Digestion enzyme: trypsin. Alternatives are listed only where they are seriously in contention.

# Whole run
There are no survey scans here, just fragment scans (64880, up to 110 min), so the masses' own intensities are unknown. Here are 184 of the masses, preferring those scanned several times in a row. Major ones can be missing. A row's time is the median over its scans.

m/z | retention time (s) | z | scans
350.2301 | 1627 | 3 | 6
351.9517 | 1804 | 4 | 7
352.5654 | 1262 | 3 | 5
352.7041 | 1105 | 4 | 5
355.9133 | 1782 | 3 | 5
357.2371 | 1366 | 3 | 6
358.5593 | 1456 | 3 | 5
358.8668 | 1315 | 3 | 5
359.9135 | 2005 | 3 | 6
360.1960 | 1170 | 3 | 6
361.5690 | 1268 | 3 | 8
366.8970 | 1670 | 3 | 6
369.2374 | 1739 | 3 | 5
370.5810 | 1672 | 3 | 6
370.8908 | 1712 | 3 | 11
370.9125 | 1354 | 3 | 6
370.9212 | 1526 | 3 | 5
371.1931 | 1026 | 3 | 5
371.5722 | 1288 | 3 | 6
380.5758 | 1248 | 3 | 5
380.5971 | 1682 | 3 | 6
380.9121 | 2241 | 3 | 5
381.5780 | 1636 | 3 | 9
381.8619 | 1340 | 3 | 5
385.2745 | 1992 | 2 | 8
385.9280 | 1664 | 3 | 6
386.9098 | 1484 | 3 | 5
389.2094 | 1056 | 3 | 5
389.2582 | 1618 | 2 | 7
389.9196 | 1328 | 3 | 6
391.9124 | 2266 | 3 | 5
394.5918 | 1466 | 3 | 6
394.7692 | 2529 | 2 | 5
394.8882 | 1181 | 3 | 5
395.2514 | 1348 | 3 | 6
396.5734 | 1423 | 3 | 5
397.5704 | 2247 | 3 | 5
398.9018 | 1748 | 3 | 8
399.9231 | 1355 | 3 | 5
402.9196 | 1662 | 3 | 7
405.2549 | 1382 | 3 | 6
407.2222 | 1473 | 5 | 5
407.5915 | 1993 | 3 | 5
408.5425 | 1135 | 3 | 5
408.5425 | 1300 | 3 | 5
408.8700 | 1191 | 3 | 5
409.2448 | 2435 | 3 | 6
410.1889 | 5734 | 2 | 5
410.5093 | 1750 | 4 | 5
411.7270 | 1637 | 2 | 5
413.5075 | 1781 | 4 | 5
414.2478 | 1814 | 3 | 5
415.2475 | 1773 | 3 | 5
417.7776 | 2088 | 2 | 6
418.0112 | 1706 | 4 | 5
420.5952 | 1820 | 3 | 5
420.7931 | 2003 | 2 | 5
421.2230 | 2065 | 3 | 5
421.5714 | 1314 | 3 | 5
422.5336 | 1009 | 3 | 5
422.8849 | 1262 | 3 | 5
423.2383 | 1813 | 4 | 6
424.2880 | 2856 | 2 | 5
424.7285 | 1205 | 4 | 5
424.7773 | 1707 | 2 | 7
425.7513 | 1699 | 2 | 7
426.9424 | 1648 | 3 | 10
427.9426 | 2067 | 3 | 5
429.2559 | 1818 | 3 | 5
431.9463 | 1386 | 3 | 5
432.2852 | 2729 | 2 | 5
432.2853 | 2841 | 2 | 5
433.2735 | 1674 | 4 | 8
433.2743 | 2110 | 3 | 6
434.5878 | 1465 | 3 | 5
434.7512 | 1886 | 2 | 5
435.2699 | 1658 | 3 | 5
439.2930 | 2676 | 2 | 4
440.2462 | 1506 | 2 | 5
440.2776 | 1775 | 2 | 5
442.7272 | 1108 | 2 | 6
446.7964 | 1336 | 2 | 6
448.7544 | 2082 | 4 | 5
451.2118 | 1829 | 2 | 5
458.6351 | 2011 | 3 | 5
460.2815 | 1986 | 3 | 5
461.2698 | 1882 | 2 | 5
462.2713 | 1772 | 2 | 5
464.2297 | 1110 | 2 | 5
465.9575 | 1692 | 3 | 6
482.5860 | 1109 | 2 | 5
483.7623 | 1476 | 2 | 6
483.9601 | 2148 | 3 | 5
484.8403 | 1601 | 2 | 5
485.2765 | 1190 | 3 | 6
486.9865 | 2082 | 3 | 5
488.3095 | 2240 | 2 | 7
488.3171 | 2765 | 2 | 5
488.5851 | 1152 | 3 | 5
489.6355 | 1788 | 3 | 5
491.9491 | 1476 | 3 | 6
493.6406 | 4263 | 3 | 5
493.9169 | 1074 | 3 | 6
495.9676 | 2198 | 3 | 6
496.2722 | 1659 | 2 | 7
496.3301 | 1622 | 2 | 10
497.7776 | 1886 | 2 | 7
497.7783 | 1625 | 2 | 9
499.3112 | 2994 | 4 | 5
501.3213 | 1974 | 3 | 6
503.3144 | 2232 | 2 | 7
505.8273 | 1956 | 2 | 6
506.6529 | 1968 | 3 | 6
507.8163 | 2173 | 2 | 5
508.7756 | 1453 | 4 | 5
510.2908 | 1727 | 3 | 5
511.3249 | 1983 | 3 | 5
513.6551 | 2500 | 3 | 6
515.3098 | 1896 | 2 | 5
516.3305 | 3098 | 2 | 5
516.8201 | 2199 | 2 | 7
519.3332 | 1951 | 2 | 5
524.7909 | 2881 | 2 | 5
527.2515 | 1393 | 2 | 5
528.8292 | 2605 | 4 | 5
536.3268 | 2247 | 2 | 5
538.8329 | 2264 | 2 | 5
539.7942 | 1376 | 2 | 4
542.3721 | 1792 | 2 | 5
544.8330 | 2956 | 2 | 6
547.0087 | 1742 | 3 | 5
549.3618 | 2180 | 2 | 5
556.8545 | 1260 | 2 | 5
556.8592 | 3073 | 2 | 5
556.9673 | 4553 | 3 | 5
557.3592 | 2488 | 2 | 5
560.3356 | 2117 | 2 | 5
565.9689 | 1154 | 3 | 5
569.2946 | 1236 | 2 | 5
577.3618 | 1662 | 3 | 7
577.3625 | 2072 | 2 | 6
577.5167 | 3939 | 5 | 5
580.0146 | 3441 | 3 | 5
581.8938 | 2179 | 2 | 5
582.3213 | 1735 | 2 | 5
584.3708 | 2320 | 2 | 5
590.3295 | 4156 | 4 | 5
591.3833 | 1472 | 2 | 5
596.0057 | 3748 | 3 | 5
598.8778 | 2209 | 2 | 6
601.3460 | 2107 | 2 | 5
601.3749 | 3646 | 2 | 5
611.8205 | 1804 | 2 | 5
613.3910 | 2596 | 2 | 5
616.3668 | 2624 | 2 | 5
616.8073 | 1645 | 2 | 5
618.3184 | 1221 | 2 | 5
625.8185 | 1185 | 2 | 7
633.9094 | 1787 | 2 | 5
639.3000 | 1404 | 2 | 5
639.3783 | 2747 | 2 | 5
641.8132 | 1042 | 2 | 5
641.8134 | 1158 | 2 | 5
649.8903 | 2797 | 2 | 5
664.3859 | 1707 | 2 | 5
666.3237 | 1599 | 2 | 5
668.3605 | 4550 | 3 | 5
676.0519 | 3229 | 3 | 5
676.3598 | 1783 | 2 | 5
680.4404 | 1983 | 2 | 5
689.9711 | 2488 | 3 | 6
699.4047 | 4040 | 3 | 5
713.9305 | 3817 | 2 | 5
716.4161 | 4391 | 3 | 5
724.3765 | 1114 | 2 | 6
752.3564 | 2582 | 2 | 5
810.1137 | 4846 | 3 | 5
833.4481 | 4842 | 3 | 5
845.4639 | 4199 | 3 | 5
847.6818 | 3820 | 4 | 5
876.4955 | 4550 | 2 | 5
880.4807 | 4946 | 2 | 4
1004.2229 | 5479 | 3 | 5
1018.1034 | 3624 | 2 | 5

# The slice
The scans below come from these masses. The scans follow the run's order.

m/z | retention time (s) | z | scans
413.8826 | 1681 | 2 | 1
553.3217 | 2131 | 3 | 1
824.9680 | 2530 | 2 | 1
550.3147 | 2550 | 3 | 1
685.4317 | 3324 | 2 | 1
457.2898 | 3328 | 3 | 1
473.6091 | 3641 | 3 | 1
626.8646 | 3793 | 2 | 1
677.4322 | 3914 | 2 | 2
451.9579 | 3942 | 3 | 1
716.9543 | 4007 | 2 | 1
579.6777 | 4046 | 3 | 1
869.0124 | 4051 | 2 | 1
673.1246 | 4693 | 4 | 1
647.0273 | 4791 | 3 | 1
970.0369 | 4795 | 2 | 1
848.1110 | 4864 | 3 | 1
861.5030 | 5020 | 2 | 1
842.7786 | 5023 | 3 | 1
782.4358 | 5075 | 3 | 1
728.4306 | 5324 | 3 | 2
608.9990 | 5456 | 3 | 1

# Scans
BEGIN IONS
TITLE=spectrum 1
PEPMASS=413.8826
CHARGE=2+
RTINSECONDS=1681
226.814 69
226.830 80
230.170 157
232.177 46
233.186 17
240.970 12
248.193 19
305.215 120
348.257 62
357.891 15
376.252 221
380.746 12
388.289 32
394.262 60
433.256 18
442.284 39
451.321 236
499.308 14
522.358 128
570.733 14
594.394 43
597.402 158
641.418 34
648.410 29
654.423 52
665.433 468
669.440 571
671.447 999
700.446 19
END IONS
Peak identities: none
Interpretation: unidentified

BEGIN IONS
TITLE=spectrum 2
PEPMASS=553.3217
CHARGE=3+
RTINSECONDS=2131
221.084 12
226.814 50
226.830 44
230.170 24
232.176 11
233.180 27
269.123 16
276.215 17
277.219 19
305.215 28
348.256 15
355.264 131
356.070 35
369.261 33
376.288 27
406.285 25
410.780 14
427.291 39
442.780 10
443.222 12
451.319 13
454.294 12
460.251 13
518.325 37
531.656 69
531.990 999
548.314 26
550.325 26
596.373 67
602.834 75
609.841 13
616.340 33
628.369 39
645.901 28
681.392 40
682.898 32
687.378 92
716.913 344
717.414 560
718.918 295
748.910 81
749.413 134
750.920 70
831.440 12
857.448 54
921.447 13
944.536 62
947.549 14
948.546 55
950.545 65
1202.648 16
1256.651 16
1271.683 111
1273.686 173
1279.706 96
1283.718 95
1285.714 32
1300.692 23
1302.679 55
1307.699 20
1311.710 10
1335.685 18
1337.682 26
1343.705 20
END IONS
Peak identities:
460.25	y4
616.34	y6 +GV
687.38	y7 +A
921.45	y9 +M(+15.99)S
369.26	b1²⁺ +(+304.21)-K(+304.21)
442.78	b2²⁺ +M(+15.99)
550.33	b5²⁺ +SAG
628.37	b7²⁺ +VG
443.22	y4-NH3
857.45	y9-CH4SO
531.99	parent-CH4SO³⁺
305.22	tag ion
Interpretation: (+304.21)-K(+304.21)M(+15.99)SAGVGVER
Confidence: strong

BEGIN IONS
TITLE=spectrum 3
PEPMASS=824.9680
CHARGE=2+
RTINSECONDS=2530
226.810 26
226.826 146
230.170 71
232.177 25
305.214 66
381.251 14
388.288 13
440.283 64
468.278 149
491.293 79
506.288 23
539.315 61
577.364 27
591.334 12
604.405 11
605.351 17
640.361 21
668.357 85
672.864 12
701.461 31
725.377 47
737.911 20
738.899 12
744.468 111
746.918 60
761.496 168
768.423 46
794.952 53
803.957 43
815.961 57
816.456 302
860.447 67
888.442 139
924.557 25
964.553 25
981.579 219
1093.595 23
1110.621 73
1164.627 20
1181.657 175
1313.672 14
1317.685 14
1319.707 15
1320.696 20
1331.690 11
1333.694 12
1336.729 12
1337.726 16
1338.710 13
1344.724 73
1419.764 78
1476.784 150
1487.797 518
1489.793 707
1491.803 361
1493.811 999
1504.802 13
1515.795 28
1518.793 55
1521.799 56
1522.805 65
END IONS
Peak identities:
761.50	y4
381.25	y4²⁺
924.56	y5 +Y
981.58	y6 +G
491.29	y6²⁺
1110.62	y7 +E
1181.66	y8 +A
591.33	y8²⁺
468.28	b1 +(+304.21)-Y
539.32	b2 +A
668.36	b3 +E
725.38	b4 +G
888.44	b5 +Y
737.91	b8²⁺ +PGK(+304.21)
744.47	y4-NH3
964.55	y6-NH3
1093.60	y7-NH3
1164.63	y8-NH3
440.28	a1
640.36	a3
860.45	a5
815.96	parent-H2O²⁺
816.46	parent-NH3²⁺
305.21	tag ion
Interpretation: (+304.21)-YAEGYPGK(+304.21)R
Confidence: very strong

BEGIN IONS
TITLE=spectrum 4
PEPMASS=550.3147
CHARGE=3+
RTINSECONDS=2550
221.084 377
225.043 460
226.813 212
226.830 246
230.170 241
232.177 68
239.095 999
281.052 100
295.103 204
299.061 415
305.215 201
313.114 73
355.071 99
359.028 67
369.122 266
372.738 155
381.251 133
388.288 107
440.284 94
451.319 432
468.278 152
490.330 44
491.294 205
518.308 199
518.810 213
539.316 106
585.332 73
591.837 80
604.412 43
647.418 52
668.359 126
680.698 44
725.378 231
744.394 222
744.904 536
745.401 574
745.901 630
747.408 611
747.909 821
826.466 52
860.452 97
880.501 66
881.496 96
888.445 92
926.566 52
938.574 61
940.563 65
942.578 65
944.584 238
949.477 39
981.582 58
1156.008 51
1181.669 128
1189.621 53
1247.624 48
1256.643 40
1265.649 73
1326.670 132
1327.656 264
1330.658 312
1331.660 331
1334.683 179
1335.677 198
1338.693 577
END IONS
The same neutral mass as scan 3, at another charge and at about the same time. The peaks in common include scan 3's b2, b3, b4, b5, y4²⁺, y6, y6²⁺ and y8.
Peak identities:
381.25	y4²⁺
981.58	y6 +GY
491.29	y6²⁺
1181.67	y8 +AE
468.28	b1 +(+304.21)-Y
539.32	b2 +A
668.36	b3 +E
725.38	b4 +G
888.45	b5 +Y
647.42	y3-NH3
372.74	y4-NH3²⁺
440.28	a1
860.45	a5
305.22	tag ion
Interpretation: (+304.21)-YAEGYPGK(+304.21)R
Confidence: strong

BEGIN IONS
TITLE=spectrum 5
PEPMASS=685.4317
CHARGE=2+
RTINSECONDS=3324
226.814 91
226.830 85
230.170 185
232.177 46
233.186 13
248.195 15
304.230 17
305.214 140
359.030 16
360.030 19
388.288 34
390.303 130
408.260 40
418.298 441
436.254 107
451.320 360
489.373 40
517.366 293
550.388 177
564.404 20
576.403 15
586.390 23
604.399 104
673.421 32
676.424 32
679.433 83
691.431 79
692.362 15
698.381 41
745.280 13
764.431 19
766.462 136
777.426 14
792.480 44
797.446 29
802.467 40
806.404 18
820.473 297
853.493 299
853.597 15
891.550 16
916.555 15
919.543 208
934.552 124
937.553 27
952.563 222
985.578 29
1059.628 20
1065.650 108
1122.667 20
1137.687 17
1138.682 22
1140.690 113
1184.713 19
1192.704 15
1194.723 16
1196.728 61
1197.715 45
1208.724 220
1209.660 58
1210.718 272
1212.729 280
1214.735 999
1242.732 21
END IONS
Peak identities:
451.32	y1 +K(+304.21)
550.39	y2 +V
679.43	y3 +E
766.46	y4 +S
853.49	y5 +S
952.56	y6 +V
418.30	b1 +(+304.21)-L
517.37	b2 +V
604.40	b3 +S
691.43	b4 +S
820.47	b5 +E
919.54	b6 +V
934.55	y6-H2O
586.39	b3-H2O
673.42	b4-H2O
802.47	b5-H2O
390.30	a1
489.37	a2
576.40	a3
792.48	a5
891.55	a6
676.42	parent-H2O²⁺
305.21	tag ion
Interpretation: (+304.21)-LVSSEVK(+304.21)
Confidence: very strong

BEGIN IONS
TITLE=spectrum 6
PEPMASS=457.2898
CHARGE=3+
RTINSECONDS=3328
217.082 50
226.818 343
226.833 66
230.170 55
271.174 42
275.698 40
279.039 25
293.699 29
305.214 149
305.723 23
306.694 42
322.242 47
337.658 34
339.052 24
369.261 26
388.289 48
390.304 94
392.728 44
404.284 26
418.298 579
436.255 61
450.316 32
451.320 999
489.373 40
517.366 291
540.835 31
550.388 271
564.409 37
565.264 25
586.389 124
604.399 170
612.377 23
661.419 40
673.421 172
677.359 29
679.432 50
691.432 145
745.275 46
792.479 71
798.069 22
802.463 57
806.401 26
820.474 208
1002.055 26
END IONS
Same neutral mass as scan 5, in a different charge state and at about the same time. Recurring here: that scan's b1, b2, b3, b4, b5, y1, y2 and y3.
Peak identities:
451.32	y1 +K(+304.21)
550.39	y2 +V
275.70	y2²⁺
679.43	y3 +E
418.30	b1 +(+304.21)-L
517.37	b2 +V
604.40	b3 +S
691.43	b4 +S
820.47	b5 +E
661.42	y3-H2O
586.39	b3-H2O
673.42	b4-H2O
802.46	b5-H2O
390.30	a1
489.37	a2
792.48	a5
217.08	int. SE
305.21	tag ion
Interpretation: (+304.21)-LVSSEVK(+304.21)
Confidence: very strong

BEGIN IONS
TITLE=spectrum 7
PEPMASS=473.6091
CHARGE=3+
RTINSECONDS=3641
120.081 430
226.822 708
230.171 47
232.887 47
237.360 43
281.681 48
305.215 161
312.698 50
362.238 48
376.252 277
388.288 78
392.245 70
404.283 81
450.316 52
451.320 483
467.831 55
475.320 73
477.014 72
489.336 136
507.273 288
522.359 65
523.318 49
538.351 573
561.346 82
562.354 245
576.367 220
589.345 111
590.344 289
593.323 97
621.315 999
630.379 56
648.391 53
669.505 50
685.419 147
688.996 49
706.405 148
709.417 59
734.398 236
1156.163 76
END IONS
Peak identities:
451.32	y1 +K(+304.21)
538.35	y2 +S
685.42	y3 +F
392.25	b1 +(+304.21)-S
507.27	b2 +D
621.32	b3 +N
734.40	b4 +I
593.32	a3
706.41	a4
120.08	F immonium
305.22	tag ion
Interpretation: (+304.21)-SDNIFSK(+304.21)
Confidence: very strong

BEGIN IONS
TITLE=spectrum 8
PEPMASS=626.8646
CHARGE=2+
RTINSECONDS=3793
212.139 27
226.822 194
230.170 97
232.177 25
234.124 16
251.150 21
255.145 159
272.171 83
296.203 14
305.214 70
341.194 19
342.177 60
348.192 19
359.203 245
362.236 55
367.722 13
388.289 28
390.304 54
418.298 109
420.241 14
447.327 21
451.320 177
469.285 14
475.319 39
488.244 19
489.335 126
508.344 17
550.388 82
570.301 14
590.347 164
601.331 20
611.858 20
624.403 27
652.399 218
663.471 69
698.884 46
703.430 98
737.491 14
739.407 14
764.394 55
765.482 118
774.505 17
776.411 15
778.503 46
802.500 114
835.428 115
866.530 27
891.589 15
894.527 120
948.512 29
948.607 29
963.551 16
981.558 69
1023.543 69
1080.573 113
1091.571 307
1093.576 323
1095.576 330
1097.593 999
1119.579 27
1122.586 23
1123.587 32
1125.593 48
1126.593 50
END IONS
Peak identities:
272.17	y2 +PR
359.20	y3 +S
488.24	y4 +E
601.33	y5 +L
764.39	y6 +Y
835.43	y7 +A
418.30	b1 +(+304.21)-L
489.34	b2 +A
652.40	b3 +Y
765.48	b4 +L
894.53	b5 +E
981.56	b6 +S
255.15	y2-NH3
341.19	y3-H2O
342.18	y3-NH3
963.55	b6-H2O
390.30	a1
624.40	a3
737.49	a4
866.53	a5
348.19	int. AYL
305.21	tag ion
Interpretation: (+304.21)-LAYLESPR
Confidence: very strong

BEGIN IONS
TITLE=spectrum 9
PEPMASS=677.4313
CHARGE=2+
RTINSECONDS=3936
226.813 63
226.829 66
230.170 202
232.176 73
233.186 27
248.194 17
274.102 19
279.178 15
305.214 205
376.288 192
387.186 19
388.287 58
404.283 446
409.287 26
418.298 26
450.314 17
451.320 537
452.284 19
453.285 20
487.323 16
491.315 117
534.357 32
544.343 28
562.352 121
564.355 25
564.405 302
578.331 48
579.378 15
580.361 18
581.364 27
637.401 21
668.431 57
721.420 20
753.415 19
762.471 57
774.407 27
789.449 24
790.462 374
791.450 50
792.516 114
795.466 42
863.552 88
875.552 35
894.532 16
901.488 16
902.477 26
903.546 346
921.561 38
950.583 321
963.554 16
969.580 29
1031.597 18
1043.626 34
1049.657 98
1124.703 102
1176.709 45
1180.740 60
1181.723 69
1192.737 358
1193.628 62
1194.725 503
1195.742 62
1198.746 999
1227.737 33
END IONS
Peak identities:
451.32	y1 +K(+304.21)
564.41	y2 +L
792.52	y4 +DI
863.55	y5 +A
950.58	y6 +S
404.28	b1 +(+304.21)-V
491.32	b2 +S
562.35	b3 +A
790.46	b5 +DI
903.55	b6 +L
544.34	b3-H2O
376.29	a1
534.36	a3
762.47	a5
875.55	a6
668.43	parent-H2O²⁺
274.10	int. SAD
387.19	int. SADI
305.21	tag ion
Interpretation: (+304.21)-VSADILK(+304.21)
Confidence: moderate

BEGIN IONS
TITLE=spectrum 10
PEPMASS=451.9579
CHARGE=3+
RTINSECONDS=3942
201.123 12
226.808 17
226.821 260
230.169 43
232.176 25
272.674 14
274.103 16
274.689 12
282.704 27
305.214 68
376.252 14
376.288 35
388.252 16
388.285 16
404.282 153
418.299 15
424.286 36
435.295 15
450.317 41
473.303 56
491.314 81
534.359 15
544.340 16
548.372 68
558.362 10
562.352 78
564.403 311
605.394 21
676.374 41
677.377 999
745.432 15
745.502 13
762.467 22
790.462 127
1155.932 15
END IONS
Peak identities:
564.40	y2 +LK(+304.21)
282.70	y2²⁺
404.28	b1 +(+304.21)-V
491.31	b2 +S
562.35	b3 +A
677.38	b4 +D
790.46	b5 +I
473.30	b2-H2O
544.34	b3-H2O
376.29	a1
534.36	a3
762.47	a5
274.10	int. SAD
305.21	tag ion
Interpretation: (+304.21)-VSADILK(+304.21)
Confidence: moderate

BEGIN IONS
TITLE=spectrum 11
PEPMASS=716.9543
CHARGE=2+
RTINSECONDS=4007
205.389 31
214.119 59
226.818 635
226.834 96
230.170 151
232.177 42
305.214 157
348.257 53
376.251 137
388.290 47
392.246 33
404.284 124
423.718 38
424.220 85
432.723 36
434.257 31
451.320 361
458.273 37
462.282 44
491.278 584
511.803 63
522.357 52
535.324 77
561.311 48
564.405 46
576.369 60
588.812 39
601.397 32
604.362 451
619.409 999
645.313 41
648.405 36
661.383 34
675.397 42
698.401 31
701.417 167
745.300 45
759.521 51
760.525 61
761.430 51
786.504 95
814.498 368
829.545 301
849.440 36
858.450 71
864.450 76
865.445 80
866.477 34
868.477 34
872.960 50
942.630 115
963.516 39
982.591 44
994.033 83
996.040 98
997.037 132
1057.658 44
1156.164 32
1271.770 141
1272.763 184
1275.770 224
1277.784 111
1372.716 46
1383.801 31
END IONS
Peak identities:
451.32	y1 +K(+304.21)
522.36	y2 +A
619.41	y3 +P
829.55	y5 +PI
942.63	y6 +L
1057.66	y7 +D
376.25	b1 +(+304.21)-A
491.28	b2 +D
604.36	b3 +L
701.42	b4 +P
814.50	b5 +I
982.59	b7 +PA
601.40	y3-H2O
348.26	a1
576.37	a3
786.50	a5
305.21	tag ion
Interpretation: (+304.21)-ADLPIPAK(+304.21)
Confidence: very strong

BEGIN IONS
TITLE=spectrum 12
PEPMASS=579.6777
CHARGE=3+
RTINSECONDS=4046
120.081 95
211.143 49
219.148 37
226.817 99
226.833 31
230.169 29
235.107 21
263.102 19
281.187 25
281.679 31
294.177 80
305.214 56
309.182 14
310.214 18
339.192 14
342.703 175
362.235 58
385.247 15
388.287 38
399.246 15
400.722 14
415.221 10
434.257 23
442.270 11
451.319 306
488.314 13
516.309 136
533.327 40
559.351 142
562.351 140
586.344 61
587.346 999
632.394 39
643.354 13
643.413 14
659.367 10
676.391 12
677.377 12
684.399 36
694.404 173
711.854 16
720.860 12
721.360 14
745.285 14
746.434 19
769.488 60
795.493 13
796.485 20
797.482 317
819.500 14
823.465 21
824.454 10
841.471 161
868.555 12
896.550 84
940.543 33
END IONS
Peak identities:
451.32	y1 +K(+304.21)
694.40	y3 +DQ
841.47	y4 +F
940.54	y5 +V
362.24	b1 +(+304.21)-G
516.31	b3 +PG
587.35	b4 +A
684.40	b5 +P
797.48	b6 +I
896.55	b7 +V
562.35	y2-NH3
281.68	y2-NH3²⁺
676.39	y3-H2O
677.38	y3-NH3
339.19	y3-NH3²⁺
823.47	y4-H2O
488.31	a3
559.35	a4
769.49	a6
868.56	a7
211.14	int. PI
235.11	int. FD-CO
263.10	int. FD
310.21	int. PIV
120.08	F immonium
305.21	tag ion
Interpretation: (+304.21)-GPGAPIVFDQK(+304.21)
Confidence: very strong

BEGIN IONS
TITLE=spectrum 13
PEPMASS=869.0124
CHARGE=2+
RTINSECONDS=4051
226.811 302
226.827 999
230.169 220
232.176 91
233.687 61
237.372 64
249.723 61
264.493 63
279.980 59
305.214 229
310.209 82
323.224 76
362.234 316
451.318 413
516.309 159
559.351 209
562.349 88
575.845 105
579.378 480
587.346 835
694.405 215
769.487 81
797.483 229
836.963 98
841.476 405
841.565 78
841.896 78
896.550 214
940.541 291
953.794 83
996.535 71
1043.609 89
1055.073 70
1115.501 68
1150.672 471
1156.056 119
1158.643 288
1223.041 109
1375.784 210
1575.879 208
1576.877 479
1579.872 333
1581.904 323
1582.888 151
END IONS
Same neutral mass as scan 12, at another charge and at about the same time. The peaks in common include scan 12's b3, b4, b6, b7, y1, y3, y4 and y5.
Peak identities:
451.32	y1 +K(+304.21)
579.38	y2 +Q
694.41	y3 +D
841.48	y4 +F
940.54	y5 +V
1150.67	y7 +PI
575.85	y7²⁺
1375.78	y10 +PGA
362.23	b1 +(+304.21)-G
516.31	b3 +PG
587.35	b4 +A
797.48	b6 +PI
896.55	b7 +V
1043.61	b8 +F
1158.64	b9 +D
562.35	y2-NH3
559.35	a4
769.49	a6
310.21	int. PIV
305.21	tag ion
Interpretation: (+304.21)-GPGAPIVFDQK(+304.21)
Confidence: very strong

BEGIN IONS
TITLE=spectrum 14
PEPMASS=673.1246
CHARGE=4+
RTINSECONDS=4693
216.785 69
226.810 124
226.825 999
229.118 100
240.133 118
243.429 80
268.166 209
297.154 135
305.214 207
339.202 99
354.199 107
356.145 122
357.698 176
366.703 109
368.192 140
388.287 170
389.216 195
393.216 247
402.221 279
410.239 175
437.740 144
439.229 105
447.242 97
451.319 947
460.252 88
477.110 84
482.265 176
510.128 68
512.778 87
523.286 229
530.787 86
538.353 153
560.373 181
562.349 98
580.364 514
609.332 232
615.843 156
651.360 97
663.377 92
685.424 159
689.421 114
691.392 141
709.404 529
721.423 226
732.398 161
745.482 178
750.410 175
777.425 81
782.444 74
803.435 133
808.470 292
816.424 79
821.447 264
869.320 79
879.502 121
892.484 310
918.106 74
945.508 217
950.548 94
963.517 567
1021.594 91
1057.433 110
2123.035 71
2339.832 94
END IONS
Peak identities:
451.32	y1 +K(+304.21)
580.36	y2 +E
709.40	y3 +E
808.47	y4 +V
879.50	y5 +A
950.55	y6 +A
663.38	b3 +(+304.21)-W(+15.99)GV
750.41	b4 +S
821.45	b5 +A
892.48	b6 +A
963.52	b7 +A
562.35	y2-H2O
691.39	y3-H2O
732.40	b4-H2O
803.44	b5-H2O
945.51	b7-H2O
240.13	int. AAP
268.17	int. APV
297.15	int. AAGP
339.20	int. AAPV
410.24	int. PVAAA
305.21	tag ion
Interpretation: (+304.21)-W(+15.99)GVSAAAPVAAAAAGPAAAVEEK(+304.21)
Confidence: moderate

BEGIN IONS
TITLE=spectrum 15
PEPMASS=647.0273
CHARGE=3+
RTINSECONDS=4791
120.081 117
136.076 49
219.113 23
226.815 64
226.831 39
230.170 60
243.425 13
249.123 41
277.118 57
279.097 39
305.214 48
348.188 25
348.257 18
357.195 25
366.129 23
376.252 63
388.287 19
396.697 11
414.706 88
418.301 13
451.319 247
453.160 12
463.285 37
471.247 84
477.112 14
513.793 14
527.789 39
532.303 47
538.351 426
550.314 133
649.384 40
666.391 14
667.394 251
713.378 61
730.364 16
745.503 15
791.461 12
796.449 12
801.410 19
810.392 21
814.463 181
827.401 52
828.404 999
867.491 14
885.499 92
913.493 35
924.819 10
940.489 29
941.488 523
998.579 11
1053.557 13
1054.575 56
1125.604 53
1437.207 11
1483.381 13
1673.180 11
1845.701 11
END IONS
Peak identities:
451.32	y1 +K(+304.21)
538.35	y2 +S
667.39	y3 +E
814.46	y4 +F
885.50	y5 +A
998.58	y6 +L
376.25	b1 +(+304.21)-A
463.29	b2 +S
550.31	b3 +S
713.38	b4 +Y
828.40	b5 +D
941.49	b6 +L
1054.58	b7 +L
1125.60	b8 +A
649.38	y3-H2O
796.45	y4-H2O
867.49	y5-H2O
532.30	b3-H2O
810.39	b5-H2O
348.26	a1
913.49	a6
219.11	int. AF
249.12	int. FE-CO
277.12	int. FE
279.10	int. YD
366.13	int. SYD
453.16	int. SSYD
120.08	F immonium
136.08	Y immonium
305.21	tag ion
Interpretation: (+304.21)-ASSYDLLAFESK(+304.21)
Confidence: very strong

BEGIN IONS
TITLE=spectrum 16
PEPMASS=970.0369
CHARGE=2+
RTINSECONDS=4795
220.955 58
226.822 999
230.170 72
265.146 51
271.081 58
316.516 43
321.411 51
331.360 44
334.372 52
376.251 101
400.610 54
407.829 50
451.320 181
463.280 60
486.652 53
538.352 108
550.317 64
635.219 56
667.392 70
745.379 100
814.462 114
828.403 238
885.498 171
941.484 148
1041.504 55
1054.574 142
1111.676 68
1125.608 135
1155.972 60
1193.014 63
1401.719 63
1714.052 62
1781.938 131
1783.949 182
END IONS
Same neutral mass as scan 15, in a different charge state and at about the same time. The peaks in common include that scan's b6, b7, b8, y1, y2, y3, y4 and y5.
Peak identities:
451.32	y1 +K(+304.21)
538.35	y2 +S
667.39	y3 +E
814.46	y4 +F
885.50	y5 +A
1111.68	y7 +LL
376.25	b1 +(+304.21)-A
463.28	b2 +S
550.32	b3 +S
828.40	b5 +YD
941.48	b6 +L
1054.57	b7 +L
1125.61	b8 +A
1401.72	b10 +FE
Interpretation: (+304.21)-ASSYDLLAFESK(+304.21)
Confidence: very strong

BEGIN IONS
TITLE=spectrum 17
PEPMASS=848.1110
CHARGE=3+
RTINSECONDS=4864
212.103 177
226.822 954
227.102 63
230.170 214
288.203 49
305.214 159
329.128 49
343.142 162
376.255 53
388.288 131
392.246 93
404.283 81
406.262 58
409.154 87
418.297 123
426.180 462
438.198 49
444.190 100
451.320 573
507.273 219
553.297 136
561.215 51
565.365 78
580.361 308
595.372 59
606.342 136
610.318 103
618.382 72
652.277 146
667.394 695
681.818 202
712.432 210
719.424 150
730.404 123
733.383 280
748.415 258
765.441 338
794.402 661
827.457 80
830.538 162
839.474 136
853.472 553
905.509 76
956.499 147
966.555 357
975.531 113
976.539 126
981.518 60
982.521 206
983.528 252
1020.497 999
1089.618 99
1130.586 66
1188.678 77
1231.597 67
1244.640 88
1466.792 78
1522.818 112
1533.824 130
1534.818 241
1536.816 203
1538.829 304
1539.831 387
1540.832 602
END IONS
Peak identities:
451.32	y1 +K(+304.21)
580.36	y2 +E
667.39	y3 +S
853.47	y4 +W
966.56	y5 +L
1522.82	y10
406.26	b1 +(+304.21)-T
553.30	b2 +M(+15.99)
610.32	b3 +G
794.40	b5 +PS
1020.50	b7 +PE
1231.60	b9 +PN
730.40	b5-CH4SO
827.46	b6-CH4SO
956.50	b7-CH4SO
343.14	int. PNM
438.20	int. PEPN
444.19	int. PNMT
305.21	tag ion
Interpretation: (+304.21)-TM(+15.99)GPSPEPNMTILWSEK(+304.21)
Confidence: very strong

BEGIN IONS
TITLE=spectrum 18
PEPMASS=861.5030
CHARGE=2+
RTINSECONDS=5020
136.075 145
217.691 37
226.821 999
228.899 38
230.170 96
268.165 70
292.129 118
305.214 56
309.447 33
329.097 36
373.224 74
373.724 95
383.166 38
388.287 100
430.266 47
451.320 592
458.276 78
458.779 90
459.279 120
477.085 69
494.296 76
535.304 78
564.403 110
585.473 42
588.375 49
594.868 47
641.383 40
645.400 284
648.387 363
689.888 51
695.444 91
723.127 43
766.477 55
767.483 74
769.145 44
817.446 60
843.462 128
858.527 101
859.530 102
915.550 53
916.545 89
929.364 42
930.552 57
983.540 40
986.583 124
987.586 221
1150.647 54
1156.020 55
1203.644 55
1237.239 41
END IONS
Peak identities: none
Interpretation: no confident match
A peptide near this m/z would explain some peaks: (+304.21)-TELPIGAYQVSGEYAMIK(+304.21)/3 at m/z 860.14, with y1 451.32, b2 535.30, y2 564.40, b3 648.39, y3 695.44, y4 766.48, b5 858.53, b6 915.55, b7 986.58

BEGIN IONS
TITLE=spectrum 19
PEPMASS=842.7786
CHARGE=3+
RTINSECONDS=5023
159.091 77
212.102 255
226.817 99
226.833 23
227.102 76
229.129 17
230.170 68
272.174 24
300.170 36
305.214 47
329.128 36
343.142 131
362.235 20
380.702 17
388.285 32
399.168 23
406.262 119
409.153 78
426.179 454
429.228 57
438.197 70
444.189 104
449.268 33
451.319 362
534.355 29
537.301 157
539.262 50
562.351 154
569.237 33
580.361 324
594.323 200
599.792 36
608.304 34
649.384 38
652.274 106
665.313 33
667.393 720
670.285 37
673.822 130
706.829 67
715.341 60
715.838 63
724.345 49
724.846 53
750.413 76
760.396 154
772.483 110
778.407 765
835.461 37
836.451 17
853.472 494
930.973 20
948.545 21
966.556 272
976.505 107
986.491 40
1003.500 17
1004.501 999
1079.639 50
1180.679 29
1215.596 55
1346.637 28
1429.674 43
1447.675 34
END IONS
Compared with scan 17, the neutral mass is about 16.00 Da lighter. Shared peaks include that scan's b1, y1, y2, y3, y4 and y5. Moved by the same mass: scan 17's b2 to 537.30, b3 to 594.32, b5 to 778.41, b7 to 1004.50, b9 to 1215.60.
Peak identities:
451.32	y1 +K(+304.21)
580.36	y2 +E
667.39	y3 +S
853.47	y4 +W
966.56	y5 +L
1079.64	y6 +I
1180.68	y7 +T
406.26	b1 +(+304.21)-T
537.30	b2 +M
594.32	b3 +G
778.41	b5 +PS
1004.50	b7 +PE
1215.60	b9 +PN
1346.64	b10 +M
1447.68	b11 +T
562.35	y2-H2O
649.38	y3-H2O
835.46	y4-H2O
836.45	y4-NH3
948.55	y5-H2O
760.40	b5-H2O
986.49	b7-H2O
1429.67	b11-H2O
750.41	a5
976.51	a7
212.10	int. PN
227.10	int. PE
272.17	int. LW-CO
300.17	int. LW
343.14	int. PNM
438.20	int. PEPN
444.19	int. PNMT
569.24	int. PEPNM
670.29	int. PEPNMT
159.09	W immonium
305.21	tag ion
Interpretation: (+304.21)-TMGPSPEPNMTILWSEK(+304.21)
Confidence: very strong

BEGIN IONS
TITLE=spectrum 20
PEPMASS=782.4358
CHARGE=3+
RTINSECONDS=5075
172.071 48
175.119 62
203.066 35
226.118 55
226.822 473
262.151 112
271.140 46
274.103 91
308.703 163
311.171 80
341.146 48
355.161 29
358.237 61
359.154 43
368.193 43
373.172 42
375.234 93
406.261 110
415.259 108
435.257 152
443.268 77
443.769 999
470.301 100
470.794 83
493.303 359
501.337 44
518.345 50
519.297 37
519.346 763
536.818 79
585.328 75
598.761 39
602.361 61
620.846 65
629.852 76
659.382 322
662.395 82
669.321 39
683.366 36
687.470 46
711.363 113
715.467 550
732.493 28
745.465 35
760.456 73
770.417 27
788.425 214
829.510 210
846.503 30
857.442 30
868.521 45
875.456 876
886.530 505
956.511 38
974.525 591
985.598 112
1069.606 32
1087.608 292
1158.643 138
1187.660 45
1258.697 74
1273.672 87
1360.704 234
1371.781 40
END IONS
Peak identities:
175.12	y1 +R
262.15	y2 +S
375.23	y3 +L
602.36	y5 +NL
659.38	y6 +G
788.43	y7 +E
875.46	y8 +S
974.53	y9 +V
1087.61	y10 +L
1158.64	y11 +A
1273.67	y12 +D
1360.70	y13 +S
406.26	b1 +(+304.21)-T
519.35	b2 +L
715.47	b4 +PV
829.51	b5 +N
886.53	b6 +G
985.60	b7 +V
1187.66	b9 +SD
1258.70	b10 +A
1371.78	b11 +L
585.33	y5-NH3
770.42	y7-H2O
857.44	y8-H2O
956.51	y9-H2O
1069.61	y10-H2O
501.34	b2-H2O
868.52	b6-H2O
687.47	a4
172.07	int. NG
203.07	int. SD
271.14	int. VNG
274.10	int. SDA
311.17	int. PVN
359.15	int. GVSD
368.19	int. PVNG
373.17	int. VSDA
Interpretation: (+304.21)-TLPVNGVSDALVSEGNLLSR
Confidence: very strong

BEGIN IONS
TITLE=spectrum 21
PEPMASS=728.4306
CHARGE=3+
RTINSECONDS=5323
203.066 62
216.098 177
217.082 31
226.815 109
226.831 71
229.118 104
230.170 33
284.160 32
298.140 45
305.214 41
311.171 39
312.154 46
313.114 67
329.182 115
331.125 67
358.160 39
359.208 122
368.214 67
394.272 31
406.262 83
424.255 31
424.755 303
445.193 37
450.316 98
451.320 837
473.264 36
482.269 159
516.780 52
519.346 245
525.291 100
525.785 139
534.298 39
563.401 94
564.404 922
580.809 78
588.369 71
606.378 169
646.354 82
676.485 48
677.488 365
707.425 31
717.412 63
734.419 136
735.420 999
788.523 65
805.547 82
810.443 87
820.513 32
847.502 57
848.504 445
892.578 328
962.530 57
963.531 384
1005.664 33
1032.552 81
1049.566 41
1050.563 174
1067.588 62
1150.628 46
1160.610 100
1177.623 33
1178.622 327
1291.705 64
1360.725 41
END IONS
Peak identities:
451.32	y1 +K(+304.21)
564.40	y2 +I
677.49	y3 +L
805.55	y4 +Q
892.58	y5 +S
1005.66	y6 +I
406.26	b1 +(+304.21)-T
519.35	b2 +I
606.38	b3 +S
735.42	b4 +E
848.50	b5 +I
963.53	b6 +D
1050.56	b7 +S
1178.62	b8 +Q
1291.71	b9 +I
788.52	y4-NH3
588.37	b3-H2O
717.41	b4-H2O
1032.55	b7-H2O
1160.61	b8-H2O
1360.73	b10-H2O
707.43	a4
820.51	a5
1150.63	a8
203.07	int. DS
216.10	int. SQ
217.08	int. SE
229.12	int. ID
311.17	int. SQI-H2O
313.11	int. DSQ-H2O
329.18	int. SQI
331.13	int. DSQ
358.16	int. EID
445.19	int. SEID
305.21	tag ion
Interpretation: (+304.21)-TISEIDSQISQLIK(+304.21)
Confidence: very strong

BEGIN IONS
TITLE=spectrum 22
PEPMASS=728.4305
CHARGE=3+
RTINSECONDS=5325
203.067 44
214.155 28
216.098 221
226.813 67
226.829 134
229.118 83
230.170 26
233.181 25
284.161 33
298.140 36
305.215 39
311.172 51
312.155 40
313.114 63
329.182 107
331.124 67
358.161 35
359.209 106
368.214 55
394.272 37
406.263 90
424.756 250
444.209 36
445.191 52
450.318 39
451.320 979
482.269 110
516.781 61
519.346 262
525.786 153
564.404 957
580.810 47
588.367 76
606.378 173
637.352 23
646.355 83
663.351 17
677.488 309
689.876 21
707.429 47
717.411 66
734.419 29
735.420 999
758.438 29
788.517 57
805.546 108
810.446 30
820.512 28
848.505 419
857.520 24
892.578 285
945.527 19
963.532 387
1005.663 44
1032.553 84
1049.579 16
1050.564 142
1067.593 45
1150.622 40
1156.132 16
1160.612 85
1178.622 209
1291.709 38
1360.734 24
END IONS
The same precursor as scan 21 and at about the same time. Recurring here: that scan's b8, b9, y1, y2, y3, y4, y5 and y6.
Peak identities:
451.32	y1 +K(+304.21)
564.40	y2 +I
677.49	y3 +L
805.55	y4 +Q
892.58	y5 +S
1005.66	y6 +I
406.26	b1 +(+304.21)-T
519.35	b2 +I
606.38	b3 +S
735.42	b4 +E
848.51	b5 +I
963.53	b6 +D
1050.56	b7 +S
1178.62	b8 +Q
1291.71	b9 +I
788.52	y4-NH3
588.37	b3-H2O
717.41	b4-H2O
945.53	b6-H2O
1032.55	b7-H2O
1160.61	b8-H2O
1360.73	b10-H2O
707.43	a4
820.51	a5
1150.62	a8
203.07	int. DS
216.10	int. SQ
229.12	int. ID
311.17	int. SQI-H2O
313.11	int. DSQ-H2O
329.18	int. SQI
331.12	int. DSQ
358.16	int. EID
444.21	int. IDSQ
445.19	int. SEID
305.22	tag ion
Interpretation: (+304.21)-TISEIDSQISQLIK(+304.21)
Confidence: very strong

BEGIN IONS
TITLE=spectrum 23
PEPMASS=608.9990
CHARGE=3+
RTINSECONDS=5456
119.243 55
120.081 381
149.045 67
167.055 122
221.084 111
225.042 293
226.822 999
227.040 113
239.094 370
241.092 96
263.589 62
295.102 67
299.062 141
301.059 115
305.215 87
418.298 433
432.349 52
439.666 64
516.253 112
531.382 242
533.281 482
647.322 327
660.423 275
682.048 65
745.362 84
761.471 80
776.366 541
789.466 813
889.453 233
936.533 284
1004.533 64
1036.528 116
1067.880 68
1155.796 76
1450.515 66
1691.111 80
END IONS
Peak identities:
533.28	y4
647.32	y5 +N
776.37	y6 +E
889.45	y7 +L
1036.53	y8 +F
418.30	b1 +(+304.21)-L
531.38	b2 +I
660.42	b3 +E
789.47	b4 +E
936.53	b5 +F
516.25	y4-NH3
761.47	a4
120.08	F immonium
305.22	tag ion
Interpretation: (+304.21)-LIEEFLENPNFR
Confidence: very strong

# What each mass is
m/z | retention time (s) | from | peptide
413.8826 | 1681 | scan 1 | not assigned
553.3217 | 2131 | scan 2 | (+304.21)-K(+304.21)M(+15.99)SAGVGVER
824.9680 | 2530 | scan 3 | (+304.21)-YAEGYPGK(+304.21)R
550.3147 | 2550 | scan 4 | (+304.21)-YAEGYPGK(+304.21)R
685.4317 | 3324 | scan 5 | (+304.21)-LVSSEVK(+304.21)
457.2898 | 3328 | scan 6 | (+304.21)-LVSSEVK(+304.21)
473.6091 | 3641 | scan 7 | (+304.21)-SDNIFSK(+304.21)
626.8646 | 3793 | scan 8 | (+304.21)-LAYLESPR
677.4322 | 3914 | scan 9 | (+304.21)-VSADILK(+304.21) (uncertain)
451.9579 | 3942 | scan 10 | (+304.21)-VSADILK(+304.21) (uncertain)
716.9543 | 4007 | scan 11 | (+304.21)-ADLPIPAK(+304.21)
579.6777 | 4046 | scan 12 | (+304.21)-GPGAPIVFDQK(+304.21)
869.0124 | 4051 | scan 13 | (+304.21)-GPGAPIVFDQK(+304.21)
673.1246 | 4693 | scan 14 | (+304.21)-W(+15.99)GVSAAAPVAAAAAGPAAAVEEK(+304.21) (uncertain)
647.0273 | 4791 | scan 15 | (+304.21)-ASSYDLLAFESK(+304.21)
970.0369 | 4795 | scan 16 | (+304.21)-ASSYDLLAFESK(+304.21)
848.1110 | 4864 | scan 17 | (+304.21)-TM(+15.99)GPSPEPNMTILWSEK(+304.21)
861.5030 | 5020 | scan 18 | not assigned
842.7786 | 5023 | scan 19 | (+304.21)-TMGPSPEPNMTILWSEK(+304.21)
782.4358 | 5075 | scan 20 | (+304.21)-TLPVNGVSDALVSEGNLLSR
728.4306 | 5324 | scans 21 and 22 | (+304.21)-TISEIDSQISQLIK(+304.21)
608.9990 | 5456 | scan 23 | (+304.21)-LIEEFLENPNFR